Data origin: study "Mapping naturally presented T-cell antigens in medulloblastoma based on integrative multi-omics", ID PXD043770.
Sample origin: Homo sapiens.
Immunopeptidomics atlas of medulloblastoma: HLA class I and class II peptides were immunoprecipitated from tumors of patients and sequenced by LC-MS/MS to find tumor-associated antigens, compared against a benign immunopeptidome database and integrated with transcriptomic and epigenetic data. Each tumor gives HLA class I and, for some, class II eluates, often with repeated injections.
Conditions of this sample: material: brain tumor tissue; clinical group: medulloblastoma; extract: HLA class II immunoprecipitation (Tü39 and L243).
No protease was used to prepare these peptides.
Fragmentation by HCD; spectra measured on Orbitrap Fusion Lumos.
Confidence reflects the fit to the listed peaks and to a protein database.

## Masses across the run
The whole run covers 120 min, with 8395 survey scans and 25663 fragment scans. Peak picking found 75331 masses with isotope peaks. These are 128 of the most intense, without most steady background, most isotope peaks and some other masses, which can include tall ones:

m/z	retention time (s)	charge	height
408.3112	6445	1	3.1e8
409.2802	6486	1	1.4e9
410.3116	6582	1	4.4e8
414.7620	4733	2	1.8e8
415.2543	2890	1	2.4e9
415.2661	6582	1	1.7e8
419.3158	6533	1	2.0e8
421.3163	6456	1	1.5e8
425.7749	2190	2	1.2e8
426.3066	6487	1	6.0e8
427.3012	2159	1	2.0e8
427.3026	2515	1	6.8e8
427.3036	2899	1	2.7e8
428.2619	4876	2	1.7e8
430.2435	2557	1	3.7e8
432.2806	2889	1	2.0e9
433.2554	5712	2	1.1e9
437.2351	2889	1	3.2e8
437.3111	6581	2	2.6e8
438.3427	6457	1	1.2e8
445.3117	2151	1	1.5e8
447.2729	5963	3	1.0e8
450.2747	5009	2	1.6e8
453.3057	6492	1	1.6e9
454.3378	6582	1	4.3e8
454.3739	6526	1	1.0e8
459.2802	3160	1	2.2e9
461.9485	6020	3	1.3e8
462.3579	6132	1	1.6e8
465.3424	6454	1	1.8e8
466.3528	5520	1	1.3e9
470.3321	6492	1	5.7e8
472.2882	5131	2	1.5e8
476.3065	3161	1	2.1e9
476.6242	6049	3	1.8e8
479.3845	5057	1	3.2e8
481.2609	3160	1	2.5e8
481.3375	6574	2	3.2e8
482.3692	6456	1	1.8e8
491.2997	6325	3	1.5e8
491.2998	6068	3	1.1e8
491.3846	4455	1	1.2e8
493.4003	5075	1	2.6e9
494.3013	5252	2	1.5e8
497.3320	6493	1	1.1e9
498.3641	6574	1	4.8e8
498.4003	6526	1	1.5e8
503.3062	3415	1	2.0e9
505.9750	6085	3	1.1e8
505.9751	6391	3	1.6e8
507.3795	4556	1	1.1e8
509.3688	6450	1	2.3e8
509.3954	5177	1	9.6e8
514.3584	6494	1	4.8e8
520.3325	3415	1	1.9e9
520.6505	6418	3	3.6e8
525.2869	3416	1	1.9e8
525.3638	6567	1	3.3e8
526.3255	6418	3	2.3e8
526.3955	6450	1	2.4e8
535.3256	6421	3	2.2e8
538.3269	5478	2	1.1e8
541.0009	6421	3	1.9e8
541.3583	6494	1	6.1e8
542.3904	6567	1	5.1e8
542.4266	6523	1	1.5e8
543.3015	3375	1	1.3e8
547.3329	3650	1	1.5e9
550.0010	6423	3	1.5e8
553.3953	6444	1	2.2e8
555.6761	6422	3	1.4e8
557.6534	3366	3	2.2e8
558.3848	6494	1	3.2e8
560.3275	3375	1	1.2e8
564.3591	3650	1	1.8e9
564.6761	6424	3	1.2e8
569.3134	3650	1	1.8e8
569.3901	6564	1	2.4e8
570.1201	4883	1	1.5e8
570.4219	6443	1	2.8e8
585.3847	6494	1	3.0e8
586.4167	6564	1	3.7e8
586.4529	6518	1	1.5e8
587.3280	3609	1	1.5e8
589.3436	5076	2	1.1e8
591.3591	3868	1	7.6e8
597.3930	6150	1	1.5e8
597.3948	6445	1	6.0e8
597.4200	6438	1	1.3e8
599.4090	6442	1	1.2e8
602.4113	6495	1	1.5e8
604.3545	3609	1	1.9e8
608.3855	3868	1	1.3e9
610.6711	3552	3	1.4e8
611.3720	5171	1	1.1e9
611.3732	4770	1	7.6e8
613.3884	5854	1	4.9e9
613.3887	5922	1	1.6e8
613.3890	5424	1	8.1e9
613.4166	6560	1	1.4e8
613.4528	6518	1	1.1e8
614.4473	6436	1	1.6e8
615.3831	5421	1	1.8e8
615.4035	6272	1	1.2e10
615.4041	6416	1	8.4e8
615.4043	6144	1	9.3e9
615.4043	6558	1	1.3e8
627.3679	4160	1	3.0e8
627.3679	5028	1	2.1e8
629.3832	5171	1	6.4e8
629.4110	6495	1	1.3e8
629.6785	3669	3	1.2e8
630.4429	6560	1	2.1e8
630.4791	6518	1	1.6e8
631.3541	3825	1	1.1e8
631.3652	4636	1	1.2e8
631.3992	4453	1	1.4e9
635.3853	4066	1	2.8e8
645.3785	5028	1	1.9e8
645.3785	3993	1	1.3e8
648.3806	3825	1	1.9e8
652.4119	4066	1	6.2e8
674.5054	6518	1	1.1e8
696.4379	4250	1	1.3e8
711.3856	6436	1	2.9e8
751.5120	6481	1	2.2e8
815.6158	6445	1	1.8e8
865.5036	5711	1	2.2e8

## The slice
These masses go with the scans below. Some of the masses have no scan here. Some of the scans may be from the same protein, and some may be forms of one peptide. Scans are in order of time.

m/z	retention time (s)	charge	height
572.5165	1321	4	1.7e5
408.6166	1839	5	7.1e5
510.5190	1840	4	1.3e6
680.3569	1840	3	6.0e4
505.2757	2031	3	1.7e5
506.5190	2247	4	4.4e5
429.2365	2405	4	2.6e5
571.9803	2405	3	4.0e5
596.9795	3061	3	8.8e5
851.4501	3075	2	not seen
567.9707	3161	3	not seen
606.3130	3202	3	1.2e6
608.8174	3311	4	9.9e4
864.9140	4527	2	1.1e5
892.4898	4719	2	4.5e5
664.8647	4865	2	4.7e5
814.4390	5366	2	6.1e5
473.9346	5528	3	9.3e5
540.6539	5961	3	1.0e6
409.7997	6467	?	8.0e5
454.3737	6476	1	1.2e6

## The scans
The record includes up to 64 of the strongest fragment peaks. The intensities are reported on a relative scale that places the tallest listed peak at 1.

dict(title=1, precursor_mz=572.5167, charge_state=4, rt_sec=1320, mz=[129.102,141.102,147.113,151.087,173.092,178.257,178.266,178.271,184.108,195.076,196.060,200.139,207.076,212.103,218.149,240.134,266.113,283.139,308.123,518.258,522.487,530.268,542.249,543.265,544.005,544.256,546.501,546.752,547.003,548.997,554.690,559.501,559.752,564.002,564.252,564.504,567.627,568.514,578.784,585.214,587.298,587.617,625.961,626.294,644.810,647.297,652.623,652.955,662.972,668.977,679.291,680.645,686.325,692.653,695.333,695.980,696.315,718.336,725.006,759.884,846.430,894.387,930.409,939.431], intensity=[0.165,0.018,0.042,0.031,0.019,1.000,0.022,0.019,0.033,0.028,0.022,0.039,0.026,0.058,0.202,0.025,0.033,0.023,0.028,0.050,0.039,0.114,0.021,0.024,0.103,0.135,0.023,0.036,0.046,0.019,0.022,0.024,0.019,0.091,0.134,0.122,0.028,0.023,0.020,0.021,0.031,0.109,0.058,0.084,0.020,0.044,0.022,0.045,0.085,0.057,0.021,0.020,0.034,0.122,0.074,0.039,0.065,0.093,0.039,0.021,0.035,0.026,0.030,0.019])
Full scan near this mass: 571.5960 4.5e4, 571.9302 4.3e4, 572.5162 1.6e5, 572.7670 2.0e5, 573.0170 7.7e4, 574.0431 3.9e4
Peptide candidates: unassigned

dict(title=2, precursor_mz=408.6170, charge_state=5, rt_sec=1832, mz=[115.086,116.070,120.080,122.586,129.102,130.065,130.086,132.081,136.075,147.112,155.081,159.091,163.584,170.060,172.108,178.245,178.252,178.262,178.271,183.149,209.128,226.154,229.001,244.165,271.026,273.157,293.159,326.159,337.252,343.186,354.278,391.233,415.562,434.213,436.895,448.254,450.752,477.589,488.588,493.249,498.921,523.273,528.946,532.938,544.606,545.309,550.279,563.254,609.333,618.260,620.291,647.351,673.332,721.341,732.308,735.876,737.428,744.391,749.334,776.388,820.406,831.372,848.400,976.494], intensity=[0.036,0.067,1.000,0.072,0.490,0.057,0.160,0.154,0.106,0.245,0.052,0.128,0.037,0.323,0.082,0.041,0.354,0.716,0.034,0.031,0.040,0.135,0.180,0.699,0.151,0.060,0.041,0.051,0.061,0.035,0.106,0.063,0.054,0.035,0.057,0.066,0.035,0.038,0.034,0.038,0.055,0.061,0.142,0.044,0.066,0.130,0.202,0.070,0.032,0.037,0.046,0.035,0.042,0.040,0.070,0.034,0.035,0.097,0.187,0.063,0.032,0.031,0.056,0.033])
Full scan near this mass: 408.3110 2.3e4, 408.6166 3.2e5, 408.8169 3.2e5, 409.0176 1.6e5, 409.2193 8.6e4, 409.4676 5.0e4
Peptide candidates:
1. WRYNEVKKKM(+15.99)DPGFPK, 0.99
Source protein: 72 kDa type IV collagenase (MMP2, P08253)
Assigned peaks: {"120.080": "immonium F", "244.165": "y2", "129.102": "y1-H2O", "147.112": "y1", "550.279": "b13^3", "749.334": "b5", "130.086": "y1-NH3", "226.154": "y2-H2O", "545.309": "y5", "159.091": "immonium W", "136.075": "immonium Y", "122.586": "y2^2", "563.254": "internal RYNE", "732.308": "b5-NH3", "448.254": "y4", "391.233": "y3", "523.273": "y9-H2O^2", "273.157": "y5^2", "848.400": "b6", "498.921": "b11^3", "155.081": "internal PG", "326.159": "b2-NH3", "620.291": "b4", "721.341": "a5", "163.584": "b2-NH3^2", "434.213": "internal RYN", "343.186": "b2", "976.494": "b7", "820.406": "a6", "831.372": "b6-NH3"}

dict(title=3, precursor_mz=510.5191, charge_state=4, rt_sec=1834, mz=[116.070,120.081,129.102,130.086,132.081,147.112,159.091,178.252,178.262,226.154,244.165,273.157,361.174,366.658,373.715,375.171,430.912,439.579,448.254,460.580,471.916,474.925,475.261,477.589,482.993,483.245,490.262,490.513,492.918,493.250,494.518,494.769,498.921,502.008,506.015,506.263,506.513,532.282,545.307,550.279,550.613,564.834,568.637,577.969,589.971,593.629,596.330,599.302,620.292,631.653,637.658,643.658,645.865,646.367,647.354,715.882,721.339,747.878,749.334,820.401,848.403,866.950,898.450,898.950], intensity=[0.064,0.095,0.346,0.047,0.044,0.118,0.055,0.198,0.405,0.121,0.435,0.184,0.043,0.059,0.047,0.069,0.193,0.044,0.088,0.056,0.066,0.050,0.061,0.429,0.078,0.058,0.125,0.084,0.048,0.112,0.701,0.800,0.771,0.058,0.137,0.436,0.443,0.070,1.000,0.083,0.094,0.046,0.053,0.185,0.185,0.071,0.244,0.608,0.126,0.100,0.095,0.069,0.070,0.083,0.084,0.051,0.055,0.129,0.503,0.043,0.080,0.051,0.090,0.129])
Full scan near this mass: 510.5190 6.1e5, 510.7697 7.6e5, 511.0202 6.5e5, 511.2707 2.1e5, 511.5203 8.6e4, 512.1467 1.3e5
The same neutral mass as scan 2, in a different charge state and at about the same time. Shared peaks include scan 2's b6, b11^3, b13^3, y1, y2, y4, y5 and y5^2.
Peptide candidates:
1. WRYNEVKKKM(+15.99)DPGFPK, 0.99
Source protein: 72 kDa type IV collagenase (MMP2, P08253)
Assigned peaks: {"545.307": "y5", "494.769": "parent-CH4SO^4 iso1", "498.921": "b11^3", "494.518": "parent-CH4SO^4", "599.302": "b14^3", "749.334": "b5", "506.513": "parent-NH3^4 iso1", "506.263": "parent-NH3^4", "244.165": "y2", "129.102": "y1-H2O", "596.330": "y10^2", "430.912": "y11^3", "273.157": "y5^2", "506.015": "parent-H2O^4", "898.950": "b14^2 iso1", "747.878": "b11^2", "620.292": "b4", "226.154": "y2-H2O", "147.112": "y1", "631.653": "b15^3", "120.081": "immonium F", "550.613": "b13^3 iso1", "898.450": "b14^2", "448.254": "y4", "550.279": "b13^3", "646.367": "y11^2 iso1", "848.403": "b6", "532.282": "y9^2", "645.865": "y11^2", "375.171": "b5^2", "366.658": "b5-NH3^2", "460.580": "b10^3", "159.091": "immonium W", "721.339": "a5", "130.086": "y1-NH3"}

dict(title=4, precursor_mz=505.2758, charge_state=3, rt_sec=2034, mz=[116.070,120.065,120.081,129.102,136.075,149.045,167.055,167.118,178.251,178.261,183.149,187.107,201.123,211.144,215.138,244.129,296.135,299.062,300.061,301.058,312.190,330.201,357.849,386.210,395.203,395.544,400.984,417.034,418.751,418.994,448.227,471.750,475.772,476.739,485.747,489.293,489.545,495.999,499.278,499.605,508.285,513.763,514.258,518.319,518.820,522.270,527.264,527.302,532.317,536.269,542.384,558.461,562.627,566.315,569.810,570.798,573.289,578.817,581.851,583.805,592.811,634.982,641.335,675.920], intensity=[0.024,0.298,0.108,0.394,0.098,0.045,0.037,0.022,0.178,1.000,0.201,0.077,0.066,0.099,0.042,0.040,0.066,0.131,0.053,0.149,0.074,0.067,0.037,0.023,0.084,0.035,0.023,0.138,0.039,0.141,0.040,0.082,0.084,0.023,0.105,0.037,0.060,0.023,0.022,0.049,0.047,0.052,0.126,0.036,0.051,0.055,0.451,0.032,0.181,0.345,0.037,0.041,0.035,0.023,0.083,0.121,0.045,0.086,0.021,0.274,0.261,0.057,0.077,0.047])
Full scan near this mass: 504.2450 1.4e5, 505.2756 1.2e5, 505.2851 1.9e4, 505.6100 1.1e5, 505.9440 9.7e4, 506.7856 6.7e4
Peptide candidates:
1. GTHVIHSTHTLPLT, 0.99
Source protein: Latent-transforming growth factor beta-binding protein 1 (LTBP1, Q14766)
Assigned peaks: {"527.264": "b10-H2O^2", "536.269": "b10^2", "120.065": "y1", "583.805": "b11-H2O^2", "592.811": "b11^2", "485.747": "b9^2", "395.203": "b4", "641.335": "b12^2", "312.190": "y3-H2O", "330.201": "y3", "296.135": "b3", "499.605": "parent-NH3^3", "508.285": "b5", "215.138": "y2-H2O", "476.739": "b9-H2O^2"}

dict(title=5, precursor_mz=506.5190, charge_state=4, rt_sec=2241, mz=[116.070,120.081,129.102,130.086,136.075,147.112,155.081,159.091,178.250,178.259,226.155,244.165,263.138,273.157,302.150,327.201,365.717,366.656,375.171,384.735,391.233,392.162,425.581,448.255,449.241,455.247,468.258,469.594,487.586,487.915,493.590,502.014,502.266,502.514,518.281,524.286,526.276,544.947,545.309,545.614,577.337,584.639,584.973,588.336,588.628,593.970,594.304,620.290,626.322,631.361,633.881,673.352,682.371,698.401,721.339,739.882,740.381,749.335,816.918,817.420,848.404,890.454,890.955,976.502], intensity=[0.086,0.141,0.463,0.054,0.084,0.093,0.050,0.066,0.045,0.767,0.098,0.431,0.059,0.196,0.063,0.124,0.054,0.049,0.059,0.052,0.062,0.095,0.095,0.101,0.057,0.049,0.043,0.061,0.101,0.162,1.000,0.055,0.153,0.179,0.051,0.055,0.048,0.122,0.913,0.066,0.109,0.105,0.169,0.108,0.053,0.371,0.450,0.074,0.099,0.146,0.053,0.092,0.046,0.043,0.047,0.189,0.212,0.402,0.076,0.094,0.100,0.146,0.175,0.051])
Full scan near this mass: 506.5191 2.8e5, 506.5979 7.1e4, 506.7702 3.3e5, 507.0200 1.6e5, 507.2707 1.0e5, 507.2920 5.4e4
Against scan 3, the neutral mass is about 16.00 Da lighter. Shared peaks include that scan's b5, b5^2, b6, y1, y2, y4, y5 and y5^2. Moved by the same mass, divided by the ion's charge: that scan's b10^3 to 455.247, b11^2 to 739.882, b11^3 to 493.590, b13^3 to 544.947, b14^2 to 890.454.
Peptide candidates:
1. WRYNEVKKKMDPGFPK, 0.99
Source protein: 72 kDa type IV collagenase (MMP2, P08253)
Assigned peaks: {"493.590": "b11^3", "545.309": "y5", "129.102": "y1-H2O", "594.304": "b14^3 iso1", "244.165": "y2", "749.335": "b5", "593.970": "b14^3", "740.381": "b11^2 iso1", "273.157": "y5^2", "739.882": "b11^2", "502.514": "parent-NH3^4 iso1", "890.955": "b14^2 iso1", "502.266": "parent-NH3^4", "890.454": "b14^2", "120.081": "immonium F", "544.947": "b13^3", "588.336": "y10^2", "448.255": "y4", "848.404": "b6", "626.322": "b15^3", "226.155": "y2-H2O", "425.581": "y11^3", "817.420": "b13^2 iso1", "147.112": "y1", "136.075": "immonium Y", "816.918": "b13^2", "620.290": "b4", "159.091": "immonium W", "302.150": "internal PGF", "391.233": "y3", "375.171": "b5^2", "524.286": "y9^2", "502.014": "parent-H2O^4", "130.086": "y1-NH3", "976.502": "b7", "155.081": "internal PG", "366.656": "b5-NH3^2", "455.247": "b10^3", "721.339": "a5", "682.371": "b10^2"}

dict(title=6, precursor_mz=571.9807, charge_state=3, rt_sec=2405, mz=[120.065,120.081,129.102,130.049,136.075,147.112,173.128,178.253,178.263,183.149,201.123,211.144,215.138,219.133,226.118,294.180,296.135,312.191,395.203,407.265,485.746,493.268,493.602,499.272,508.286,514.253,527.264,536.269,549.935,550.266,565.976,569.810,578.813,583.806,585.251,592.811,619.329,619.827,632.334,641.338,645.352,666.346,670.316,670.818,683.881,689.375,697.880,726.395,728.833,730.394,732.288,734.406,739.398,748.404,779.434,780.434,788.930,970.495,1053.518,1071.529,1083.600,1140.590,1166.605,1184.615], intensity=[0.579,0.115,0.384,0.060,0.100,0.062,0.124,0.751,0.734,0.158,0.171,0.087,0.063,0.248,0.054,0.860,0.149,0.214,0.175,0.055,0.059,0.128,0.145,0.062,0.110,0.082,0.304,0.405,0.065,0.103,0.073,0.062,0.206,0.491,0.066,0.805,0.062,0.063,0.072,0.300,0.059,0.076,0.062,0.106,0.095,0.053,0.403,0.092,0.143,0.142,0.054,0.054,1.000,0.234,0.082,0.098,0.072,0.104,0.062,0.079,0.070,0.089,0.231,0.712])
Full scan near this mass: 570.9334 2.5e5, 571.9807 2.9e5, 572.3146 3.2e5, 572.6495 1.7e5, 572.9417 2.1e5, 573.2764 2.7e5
Against scan 4, this peptide measures about 200.11 Da heavier. The peaks in common include scan 4's b3, b4, b5, b9^2, b10^2, b11^2, b12^2 and y1.
Peptide candidates:
1. GTHVIHSTHTLPLTVT, 0.99
Source protein: Latent-transforming growth factor beta-binding protein 1 (LTBP1, Q14766)
Assigned peaks: {"739.398": "b14-H2O^2", "294.180": "internal TLP-H2O", "592.811": "b11^2", "1184.615": "b11", "120.065": "y1", "583.806": "b11-H2O^2", "536.269": "b10^2", "697.880": "b13^2", "527.264": "b10-H2O^2", "641.338": "b12^2", "219.133": "y2", "748.404": "b14^2", "1166.605": "b11-H2O", "312.191": "internal TLP", "395.203": "b4", "201.123": "y2-H2O", "183.149": "internal LP-CO", "296.135": "b3", "508.286": "b5", "211.144": "internal LP", "1071.529": "b10", "565.976": "parent-H2O^3", "788.930": "b15-H2O^2", "632.334": "b12-H2O^2", "215.138": "internal TL", "1053.518": "b10-H2O", "485.746": "b9^2", "645.352": "b6"}

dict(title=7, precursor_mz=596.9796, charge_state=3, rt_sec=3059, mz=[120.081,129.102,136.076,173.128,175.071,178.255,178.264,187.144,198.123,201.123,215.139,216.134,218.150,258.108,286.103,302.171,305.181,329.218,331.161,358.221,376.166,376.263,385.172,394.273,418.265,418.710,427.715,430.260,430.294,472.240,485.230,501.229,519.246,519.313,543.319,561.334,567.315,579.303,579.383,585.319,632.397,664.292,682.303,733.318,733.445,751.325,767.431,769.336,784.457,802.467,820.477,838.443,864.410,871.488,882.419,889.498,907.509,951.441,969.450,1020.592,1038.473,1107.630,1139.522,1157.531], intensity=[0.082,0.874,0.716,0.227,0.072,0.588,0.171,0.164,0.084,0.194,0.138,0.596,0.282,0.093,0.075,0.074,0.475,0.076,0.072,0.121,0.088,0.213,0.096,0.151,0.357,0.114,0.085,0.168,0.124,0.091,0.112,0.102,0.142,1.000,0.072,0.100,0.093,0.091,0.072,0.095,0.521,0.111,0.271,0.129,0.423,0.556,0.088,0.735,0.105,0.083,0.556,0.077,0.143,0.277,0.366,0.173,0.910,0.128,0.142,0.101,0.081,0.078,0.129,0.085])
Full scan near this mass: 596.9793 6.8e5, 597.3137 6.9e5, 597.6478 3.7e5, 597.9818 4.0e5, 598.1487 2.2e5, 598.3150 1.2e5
Peptide candidates:
1. SKDSTYSLSSTLTLSKA, 0.99
Source protein: Immunoglobulin kappa constant (IGKC, P01834) (or a close relative)
Assigned peaks: {"519.313": "y5", "907.509": "y9", "769.336": "b7", "136.076": "immonium Y", "216.134": "b2", "751.325": "b7-H2O", "820.477": "y8", "632.397": "y6", "305.181": "y3", "733.445": "y7", "882.419": "b8", "418.265": "y4", "218.150": "y2", "682.303": "b6", "201.123": "y2-NH3", "889.498": "y9-H2O", "187.144": "internal TL-CO", "864.410": "b8-H2O", "519.246": "b5", "969.450": "b9", "215.139": "internal TL", "1139.522": "b11-H2O", "951.441": "b9-H2O", "358.221": "y7-H2O^2", "485.230": "b9^2", "664.292": "b6-H2O", "501.229": "b5-H2O", "1020.592": "y10", "385.172": "b7^2", "376.166": "b7-H2O^2", "1157.531": "b11", "198.123": "b2-H2O", "802.467": "y8-H2O", "1038.473": "b10-H2O", "1107.630": "y11", "329.218": "internal LSK", "302.171": "internal STL", "175.071": "internal SS", "331.161": "b3"}

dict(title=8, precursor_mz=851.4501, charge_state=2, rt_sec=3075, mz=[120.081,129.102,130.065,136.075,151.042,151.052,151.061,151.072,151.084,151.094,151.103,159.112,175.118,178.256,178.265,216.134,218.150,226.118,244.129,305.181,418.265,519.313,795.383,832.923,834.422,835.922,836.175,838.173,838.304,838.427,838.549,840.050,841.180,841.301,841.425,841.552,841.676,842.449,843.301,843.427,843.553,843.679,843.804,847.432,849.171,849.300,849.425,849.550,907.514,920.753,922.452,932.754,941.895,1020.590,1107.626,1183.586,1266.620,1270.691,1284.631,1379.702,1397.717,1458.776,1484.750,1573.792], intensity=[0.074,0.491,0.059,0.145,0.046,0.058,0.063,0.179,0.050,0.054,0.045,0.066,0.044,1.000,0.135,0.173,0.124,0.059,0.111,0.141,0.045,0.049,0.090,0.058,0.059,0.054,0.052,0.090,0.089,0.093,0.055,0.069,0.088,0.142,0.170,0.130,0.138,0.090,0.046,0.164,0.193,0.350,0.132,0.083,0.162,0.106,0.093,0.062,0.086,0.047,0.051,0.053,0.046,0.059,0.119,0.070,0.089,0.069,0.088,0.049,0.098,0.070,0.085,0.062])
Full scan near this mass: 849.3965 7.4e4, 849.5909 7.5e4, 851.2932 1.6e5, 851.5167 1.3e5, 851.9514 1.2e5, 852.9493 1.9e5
Relative to scan 7, the neutral mass is about 87.03 Da lighter. Shared peaks include scan 7's y2, y3, y4, y5, y9, y10 and y11. Shifted by that mass: that scan's b3 to 244.129 (b2 here), b8 to 795.383 (b7 here).
Peptide candidates:
1. KDSTYSLSSTLTLSKA, 0.99
Source protein: Immunoglobulin kappa constant (IGKC, P01834) (or a close relative)
Assigned peaks: {"216.134": "a2", "136.075": "immonium Y", "305.181": "y3", "218.150": "y2", "1107.626": "y11", "244.129": "b2", "1397.717": "b13", "842.449": "parent-H2O^2", "795.383": "b7", "1266.620": "b12-H2O", "1284.631": "b12", "907.514": "y9", "1484.750": "b14", "1183.586": "b11", "1458.776": "y14", "1270.691": "y12", "1573.792": "y15", "1020.590": "y10", "226.118": "b2-H2O", "1379.702": "b13-H2O", "519.313": "y5", "418.265": "y4"}

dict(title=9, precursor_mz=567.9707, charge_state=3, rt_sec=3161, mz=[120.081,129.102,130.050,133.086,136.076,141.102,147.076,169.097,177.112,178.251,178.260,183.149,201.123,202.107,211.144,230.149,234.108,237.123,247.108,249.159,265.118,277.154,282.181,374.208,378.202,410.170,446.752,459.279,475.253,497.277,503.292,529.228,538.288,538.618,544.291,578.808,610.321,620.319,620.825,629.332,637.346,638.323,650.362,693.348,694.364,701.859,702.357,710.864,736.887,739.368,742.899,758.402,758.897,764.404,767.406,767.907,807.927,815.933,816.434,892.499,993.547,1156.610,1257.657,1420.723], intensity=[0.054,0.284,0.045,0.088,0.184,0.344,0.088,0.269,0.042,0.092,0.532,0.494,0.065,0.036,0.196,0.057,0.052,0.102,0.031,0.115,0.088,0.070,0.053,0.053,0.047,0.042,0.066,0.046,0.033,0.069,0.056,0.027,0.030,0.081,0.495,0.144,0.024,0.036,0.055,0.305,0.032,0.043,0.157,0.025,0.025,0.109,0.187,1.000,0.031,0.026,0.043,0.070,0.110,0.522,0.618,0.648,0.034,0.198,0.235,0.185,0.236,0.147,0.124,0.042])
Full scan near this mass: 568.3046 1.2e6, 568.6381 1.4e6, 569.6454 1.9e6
Peptide candidates:
1. APIYTYTKNFRLSQ, 0.99
Source protein: 72 kDa type IV collagenase (MMP2, P08253)
Assigned peaks: {"710.864": "y11^2", "767.907": "y12^2 iso1", "767.406": "y12^2", "764.404": "y6", "544.291": "y13^3", "183.149": "internal PI-CO", "141.102": "a2", "629.332": "y10^2", "169.097": "b2", "993.547": "y8", "816.434": "y13^2 iso1", "815.933": "y13^2", "211.144": "internal PI", "702.357": "y11-NH3^2", "892.499": "y7", "136.076": "immonium Y", "650.362": "y5", "1156.610": "y9", "578.808": "y9^2", "1257.657": "y10", "249.159": "internal IY-CO", "758.897": "y12-NH3^2", "701.859": "y11-H2O^2", "237.123": "internal YT-CO", "147.076": "y1", "265.118": "internal YT", "277.154": "internal IY", "758.402": "y12-H2O^2", "497.277": "y8^2", "446.752": "y7^2", "201.123": "internal LS", "230.149": "internal TK", "503.292": "y4", "620.825": "y10-NH3^2", "120.081": "immonium F", "374.208": "internal PIY", "282.181": "b3", "234.108": "y2", "378.202": "internal IYT", "130.050": "y1-NH3", "1420.723": "y11", "475.253": "internal PIYT", "247.108": "internal YT-H2O", "529.228": "internal YTYT", "739.368": "internal PIYTYT"}

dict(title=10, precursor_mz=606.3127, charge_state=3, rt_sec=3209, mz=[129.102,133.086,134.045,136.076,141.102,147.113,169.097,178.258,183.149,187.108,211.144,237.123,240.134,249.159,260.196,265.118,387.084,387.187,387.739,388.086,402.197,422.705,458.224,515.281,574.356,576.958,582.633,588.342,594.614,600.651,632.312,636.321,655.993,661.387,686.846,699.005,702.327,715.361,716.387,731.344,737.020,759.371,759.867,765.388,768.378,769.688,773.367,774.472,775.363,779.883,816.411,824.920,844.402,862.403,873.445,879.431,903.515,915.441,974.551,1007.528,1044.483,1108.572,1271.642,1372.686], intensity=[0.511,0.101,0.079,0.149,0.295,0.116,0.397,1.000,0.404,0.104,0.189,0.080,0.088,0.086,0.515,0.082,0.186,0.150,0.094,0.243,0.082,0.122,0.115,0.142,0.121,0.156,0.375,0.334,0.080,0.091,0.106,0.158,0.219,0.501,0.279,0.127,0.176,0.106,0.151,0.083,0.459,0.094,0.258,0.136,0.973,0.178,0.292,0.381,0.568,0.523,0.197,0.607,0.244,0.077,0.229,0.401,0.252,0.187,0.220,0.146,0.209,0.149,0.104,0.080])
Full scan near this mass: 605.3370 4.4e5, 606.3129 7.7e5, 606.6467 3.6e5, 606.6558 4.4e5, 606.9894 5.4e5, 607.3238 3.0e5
Against scan 9, the neutral mass is about 115.03 Da heavier. Shared peaks include scan 9's b2. Shifted by that mass: scan 9's y5 to 765.388 (y6 here), y6 to 879.431 (y7 here), y7 to 1007.528 (y8 here), y8 to 1108.572 (y9 here), y9 to 1271.642 (y10 here).
Peptide candidates:
1. APIYTYTKNFRLSQD, 0.99
Source protein: 72 kDa type IV collagenase (MMP2, P08253)
Assigned peaks: {"768.378": "y12^2", "824.920": "y13^2", "879.431": "y7", "169.097": "b2", "582.633": "y14^3", "141.102": "a2", "686.846": "y11^2", "759.867": "y12-NH3^2", "873.445": "y14^2", "816.411": "y13-NH3^2", "636.321": "y10^2", "1108.572": "y9", "136.076": "immonium Y", "1007.528": "y8", "765.388": "y6", "1271.642": "y10", "759.371": "y12-H2O^2", "1372.686": "y11", "134.045": "y1", "862.403": "y7-NH3"}

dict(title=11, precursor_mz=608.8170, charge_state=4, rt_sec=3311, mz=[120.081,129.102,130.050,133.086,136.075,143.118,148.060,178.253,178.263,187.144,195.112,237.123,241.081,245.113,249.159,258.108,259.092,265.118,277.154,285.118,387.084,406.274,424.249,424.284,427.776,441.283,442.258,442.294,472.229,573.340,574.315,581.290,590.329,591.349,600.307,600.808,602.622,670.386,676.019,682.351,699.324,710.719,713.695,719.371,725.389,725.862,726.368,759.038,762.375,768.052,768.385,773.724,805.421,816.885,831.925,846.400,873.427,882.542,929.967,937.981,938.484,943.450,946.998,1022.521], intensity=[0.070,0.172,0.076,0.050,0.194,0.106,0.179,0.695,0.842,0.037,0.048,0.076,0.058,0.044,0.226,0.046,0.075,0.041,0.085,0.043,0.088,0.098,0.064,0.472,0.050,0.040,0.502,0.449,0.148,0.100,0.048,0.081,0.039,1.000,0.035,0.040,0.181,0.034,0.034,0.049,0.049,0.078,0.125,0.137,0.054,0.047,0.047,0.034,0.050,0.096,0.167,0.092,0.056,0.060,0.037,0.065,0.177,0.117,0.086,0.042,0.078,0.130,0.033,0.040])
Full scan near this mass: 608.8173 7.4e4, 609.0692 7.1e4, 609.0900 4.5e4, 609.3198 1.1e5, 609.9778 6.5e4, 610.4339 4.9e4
Peptide candidates:
1. IYTYTKNFRLSQDDIKGIQE, 0.90
Source protein: 72 kDa type IV collagenase (MMP2, P08253)
Assigned peaks: {"249.159": "a2", "136.075": "immonium Y", "148.060": "y1", "873.427": "b14^2", "719.371": "y18^3", "773.724": "y19^3", "929.967": "b15^2", "277.154": "b2", "938.484": "y16-NH3^2 iso1", "130.050": "y1-H2O", "259.092": "y2-NH3", "120.081": "immonium F", "574.315": "y5", "258.108": "y2-H2O", "937.981": "y16-NH3^2", "1022.521": "b17^2", "831.925": "y14^2"}
Probably co-isolated: GDLQKKLVPFATELHE (3+, m/z 609.00): y2 285.118, b6 670.386, y7 846.400, b8 882.542, y8 943.450

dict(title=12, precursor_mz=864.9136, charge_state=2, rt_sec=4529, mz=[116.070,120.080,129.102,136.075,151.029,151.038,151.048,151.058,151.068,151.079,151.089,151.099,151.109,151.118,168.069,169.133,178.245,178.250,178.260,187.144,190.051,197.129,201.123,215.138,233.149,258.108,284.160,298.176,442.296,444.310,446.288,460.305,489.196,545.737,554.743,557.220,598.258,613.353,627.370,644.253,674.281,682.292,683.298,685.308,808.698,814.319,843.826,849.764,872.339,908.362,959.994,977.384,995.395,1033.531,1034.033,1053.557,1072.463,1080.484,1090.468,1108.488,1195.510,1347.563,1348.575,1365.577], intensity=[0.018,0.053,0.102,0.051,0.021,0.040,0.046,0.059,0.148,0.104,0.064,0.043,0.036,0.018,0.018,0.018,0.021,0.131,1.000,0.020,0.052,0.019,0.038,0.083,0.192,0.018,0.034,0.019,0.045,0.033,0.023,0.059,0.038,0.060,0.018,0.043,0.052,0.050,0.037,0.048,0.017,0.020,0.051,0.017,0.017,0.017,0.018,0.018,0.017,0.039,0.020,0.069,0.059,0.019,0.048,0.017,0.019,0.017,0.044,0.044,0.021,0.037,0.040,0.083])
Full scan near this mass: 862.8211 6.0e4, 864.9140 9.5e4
Peptide candidates:
1. (-17.03)-QDSKDSTYSLSSTLTL, 0.90
Source protein: Immunoglobulin kappa constant (IGKC, P01834) (or a close relative)
Assigned peaks: {"233.149": "y2", "215.138": "y2-H2O", "1365.577": "b13-H2O", "977.384": "b9-H2O", "545.737": "b10-H2O^2", "995.395": "b9", "598.258": "b11^2", "136.075": "immonium Y", "683.298": "b13-H2O^2", "644.253": "b6", "1090.468": "b10-H2O", "1108.488": "b10", "557.220": "b5", "908.362": "b8", "489.196": "b9-H2O^2", "1195.510": "b11", "554.743": "b10^2", "1080.484": "a10"}

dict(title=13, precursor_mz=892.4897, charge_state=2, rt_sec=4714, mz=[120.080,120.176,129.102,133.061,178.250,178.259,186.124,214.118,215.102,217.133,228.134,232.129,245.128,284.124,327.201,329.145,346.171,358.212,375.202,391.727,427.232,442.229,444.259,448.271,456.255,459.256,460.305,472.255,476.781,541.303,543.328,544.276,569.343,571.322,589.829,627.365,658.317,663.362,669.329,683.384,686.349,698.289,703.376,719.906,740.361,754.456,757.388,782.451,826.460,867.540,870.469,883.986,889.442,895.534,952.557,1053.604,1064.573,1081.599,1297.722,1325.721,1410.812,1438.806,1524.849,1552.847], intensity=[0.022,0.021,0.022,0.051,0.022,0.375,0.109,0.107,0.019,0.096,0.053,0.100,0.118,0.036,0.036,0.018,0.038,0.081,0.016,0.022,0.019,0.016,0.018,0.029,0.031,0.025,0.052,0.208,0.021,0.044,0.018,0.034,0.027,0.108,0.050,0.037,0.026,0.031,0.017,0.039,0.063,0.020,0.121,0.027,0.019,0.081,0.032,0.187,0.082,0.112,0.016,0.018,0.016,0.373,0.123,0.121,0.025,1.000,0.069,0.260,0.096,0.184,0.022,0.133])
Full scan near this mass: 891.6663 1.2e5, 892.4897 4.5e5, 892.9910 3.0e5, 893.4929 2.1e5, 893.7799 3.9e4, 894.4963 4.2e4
Peptide candidates:
1. RLGEINVIGEPFLNVN, 0.99
Source protein: DNA replication licensing factor MCM4 (MCM4, P33991)
Assigned peaks: {"1081.599": "b10", "895.534": "b8", "1325.721": "b12", "472.255": "internal PFLN", "782.451": "b7", "1438.806": "b13", "1552.847": "b14", "952.557": "b9", "703.376": "y6", "1053.604": "a10", "245.128": "internal PF", "867.540": "a8", "571.322": "internal PFLNV", "214.118": "y2-H2O", "232.129": "y2", "217.133": "internal PF-CO", "1410.812": "a13", "826.460": "b15^2", "754.456": "a7", "358.212": "internal PFL", "1297.722": "a12", "686.349": "y6-NH3", "228.134": "internal IN", "133.061": "y1", "589.829": "b11^2", "541.303": "b10^2", "683.384": "b6", "346.171": "y3", "327.201": "internal INV", "284.124": "internal GEP", "456.255": "b4", "663.362": "b12^2", "448.271": "b8^2", "719.906": "b13^2", "569.343": "b5", "459.256": "y4", "1064.573": "b10-NH3", "1524.849": "a14", "120.080": "immonium F", "476.781": "b9^2", "215.102": "y2-NH3", "329.145": "y3-NH3", "442.229": "y4-NH3", "889.442": "y8", "375.202": "internal FLN"}

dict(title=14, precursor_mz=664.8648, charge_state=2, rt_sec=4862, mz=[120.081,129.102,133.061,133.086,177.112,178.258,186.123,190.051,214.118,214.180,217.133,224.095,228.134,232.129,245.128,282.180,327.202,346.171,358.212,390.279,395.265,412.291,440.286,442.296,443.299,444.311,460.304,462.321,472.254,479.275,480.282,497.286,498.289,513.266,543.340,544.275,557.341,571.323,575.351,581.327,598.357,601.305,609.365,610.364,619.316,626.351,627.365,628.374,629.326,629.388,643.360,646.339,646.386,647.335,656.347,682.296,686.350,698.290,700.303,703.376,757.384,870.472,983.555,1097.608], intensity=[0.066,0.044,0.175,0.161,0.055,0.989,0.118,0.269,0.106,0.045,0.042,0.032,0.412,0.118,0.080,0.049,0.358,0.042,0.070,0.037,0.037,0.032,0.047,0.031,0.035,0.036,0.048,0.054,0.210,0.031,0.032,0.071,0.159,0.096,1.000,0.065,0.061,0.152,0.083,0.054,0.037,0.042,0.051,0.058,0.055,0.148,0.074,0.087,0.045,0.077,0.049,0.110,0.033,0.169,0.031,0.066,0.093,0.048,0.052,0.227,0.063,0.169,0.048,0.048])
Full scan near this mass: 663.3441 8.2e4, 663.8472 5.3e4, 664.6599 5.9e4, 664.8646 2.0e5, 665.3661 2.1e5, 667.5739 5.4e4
Relative to scan 13, the neutral mass is about 455.25 Da lighter. Recurring here: scan 13's y1, y2, y3 and y6. Shifted by that mass: scan 13's b6 to 228.134 (b2 here), b7 to 327.202 (b3 here), b8 to 440.286 (b4 here), b10 to 626.351 (b6 here), b12 to 870.472 (b8 here).
Peptide candidates:
1. INVIGEPFLNVN, 0.99
Source protein: DNA replication licensing factor MCM4 (MCM4, P33991)
Assigned peaks: {"228.134": "b2", "327.202": "b3", "703.376": "y6", "472.254": "internal PFLN", "133.061": "y1", "870.472": "b8", "571.323": "internal PFLNV", "626.351": "b6", "232.129": "y2", "214.118": "y2-H2O", "686.350": "y6-NH3", "358.212": "internal PFL", "120.081": "immonium F", "983.555": "b9", "440.286": "b4", "346.171": "y3", "598.357": "a6", "412.291": "a4", "480.282": "b5-NH3", "656.347": "parent-NH3^2"}

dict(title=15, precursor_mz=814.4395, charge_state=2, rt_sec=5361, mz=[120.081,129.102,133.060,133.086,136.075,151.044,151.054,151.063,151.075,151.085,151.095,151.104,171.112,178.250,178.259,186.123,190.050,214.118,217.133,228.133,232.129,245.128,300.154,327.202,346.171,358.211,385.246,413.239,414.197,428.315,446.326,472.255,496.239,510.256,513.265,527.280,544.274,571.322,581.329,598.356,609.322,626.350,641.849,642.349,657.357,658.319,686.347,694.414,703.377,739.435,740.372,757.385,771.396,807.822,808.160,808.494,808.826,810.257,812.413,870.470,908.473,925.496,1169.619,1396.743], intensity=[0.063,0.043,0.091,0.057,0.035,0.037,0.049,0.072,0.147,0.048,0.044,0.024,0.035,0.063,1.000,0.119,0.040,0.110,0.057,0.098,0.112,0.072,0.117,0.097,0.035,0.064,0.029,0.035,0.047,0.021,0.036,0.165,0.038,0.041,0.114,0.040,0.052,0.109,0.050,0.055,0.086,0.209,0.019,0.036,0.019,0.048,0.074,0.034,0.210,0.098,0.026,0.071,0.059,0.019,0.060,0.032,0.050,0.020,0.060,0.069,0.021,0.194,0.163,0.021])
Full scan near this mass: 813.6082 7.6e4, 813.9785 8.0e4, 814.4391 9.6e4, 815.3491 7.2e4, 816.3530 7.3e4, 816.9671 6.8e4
Against scan 13, the neutral mass is about 156.10 Da lighter. Recurring here: that scan's y1, y2, y3 and y6. Shifted by that mass: scan 13's b4 to 300.154 (b3 here), b5 to 413.239 (b4 here), b6 to 527.280 (b5 here), b7 to 626.350 (b6 here), b8 to 739.435 (b7 here).
Peptide candidates:
1. LGEINVIGEPFLNVN, 0.99
Source protein: DNA replication licensing factor MCM4 (MCM4, P33991)
Assigned peaks: {"703.377": "y6", "626.350": "b6", "925.496": "b9", "472.255": "internal PFLN", "1169.619": "b11", "300.154": "b3", "232.129": "y2", "214.118": "y2-H2O", "571.322": "internal PFLNV", "739.435": "b7", "327.202": "internal INV", "133.060": "y1", "609.322": "b6-NH3", "686.347": "y6-NH3", "358.211": "internal PFL", "120.081": "immonium F", "598.356": "a6", "414.197": "internal GEIN", "510.256": "b5-NH3", "527.280": "b5", "171.112": "b2", "346.171": "y3", "413.239": "b4", "385.246": "a4", "1396.743": "b13", "908.473": "b9-NH3"}

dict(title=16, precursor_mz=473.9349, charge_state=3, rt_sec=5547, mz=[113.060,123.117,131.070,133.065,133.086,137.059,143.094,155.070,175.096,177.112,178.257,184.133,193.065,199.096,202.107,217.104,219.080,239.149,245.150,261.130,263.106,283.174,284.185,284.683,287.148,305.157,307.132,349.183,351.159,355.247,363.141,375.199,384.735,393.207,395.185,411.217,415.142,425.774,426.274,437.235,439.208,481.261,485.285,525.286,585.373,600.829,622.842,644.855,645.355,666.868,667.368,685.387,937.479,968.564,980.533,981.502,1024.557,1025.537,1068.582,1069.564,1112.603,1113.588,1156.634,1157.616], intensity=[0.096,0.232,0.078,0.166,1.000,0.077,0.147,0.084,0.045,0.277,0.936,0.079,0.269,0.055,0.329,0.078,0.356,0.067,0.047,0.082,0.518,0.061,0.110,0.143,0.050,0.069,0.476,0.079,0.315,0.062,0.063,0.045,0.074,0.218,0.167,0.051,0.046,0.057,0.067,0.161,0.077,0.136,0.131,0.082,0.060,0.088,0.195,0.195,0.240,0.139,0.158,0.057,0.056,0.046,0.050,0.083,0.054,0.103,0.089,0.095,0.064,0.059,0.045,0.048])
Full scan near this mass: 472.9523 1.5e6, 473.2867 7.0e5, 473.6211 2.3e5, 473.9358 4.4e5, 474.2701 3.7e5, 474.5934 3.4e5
Peptide candidates: unassigned

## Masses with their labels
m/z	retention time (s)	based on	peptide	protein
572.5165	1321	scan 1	unknown	-
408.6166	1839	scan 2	WRYNEVKKKM(+15.99)DPGFPK	MMP2
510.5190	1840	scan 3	WRYNEVKKKM(+15.99)DPGFPK	MMP2
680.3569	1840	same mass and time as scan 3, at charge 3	WRYNEVKKKM(+15.99)DPGFPK	MMP2
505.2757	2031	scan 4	GTHVIHSTHTLPLT	LTBP1
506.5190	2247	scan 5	WRYNEVKKKMDPGFPK	MMP2
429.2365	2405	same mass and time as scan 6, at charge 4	GTHVIHSTHTLPLTVT	LTBP1
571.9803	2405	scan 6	GTHVIHSTHTLPLTVT	LTBP1
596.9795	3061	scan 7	SKDSTYSLSSTLTLSKA	IGKC (or a close relative)
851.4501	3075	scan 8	KDSTYSLSSTLTLSKA	IGKC (or a close relative)
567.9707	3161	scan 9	APIYTYTKNFRLSQ	MMP2
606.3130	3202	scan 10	APIYTYTKNFRLSQD	MMP2
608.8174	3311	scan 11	IYTYTKNFRLSQDDIKGIQE	MMP2
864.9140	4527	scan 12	(-17.03)-QDSKDSTYSLSSTLTL	IGKC (or a close relative)
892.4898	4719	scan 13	RLGEINVIGEPFLNVN	MCM4
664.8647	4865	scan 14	INVIGEPFLNVN	MCM4
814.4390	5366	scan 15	LGEINVIGEPFLNVN	MCM4
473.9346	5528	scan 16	unknown	-
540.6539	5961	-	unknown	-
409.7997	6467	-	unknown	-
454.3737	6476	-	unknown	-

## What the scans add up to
- Scans 2, 3, 5, 9, 10 and 11: 4 peptides of 72 kDa type IV collagenase (MMP2, P08253). These scans cover residues 422-443 and 589-604 of its 660 residues.
- Scans 4 and 6: 2 peptides of Latent-transforming growth factor beta-binding protein 1 (LTBP1, Q14766). These scans cover residues 454-469 of its 1721 residues.
- Scans 7, 8 and 12: 3 peptides of Immunoglobulin kappa constant (IGKC, P01834). These scans cover residues 59-77 of its 107 residues. Each could also come from a close relative.
- Scans 13, 14 and 15: 3 peptides of DNA replication licensing factor MCM4 (MCM4, P33991). These scans cover residues 196-211 of its 863 residues.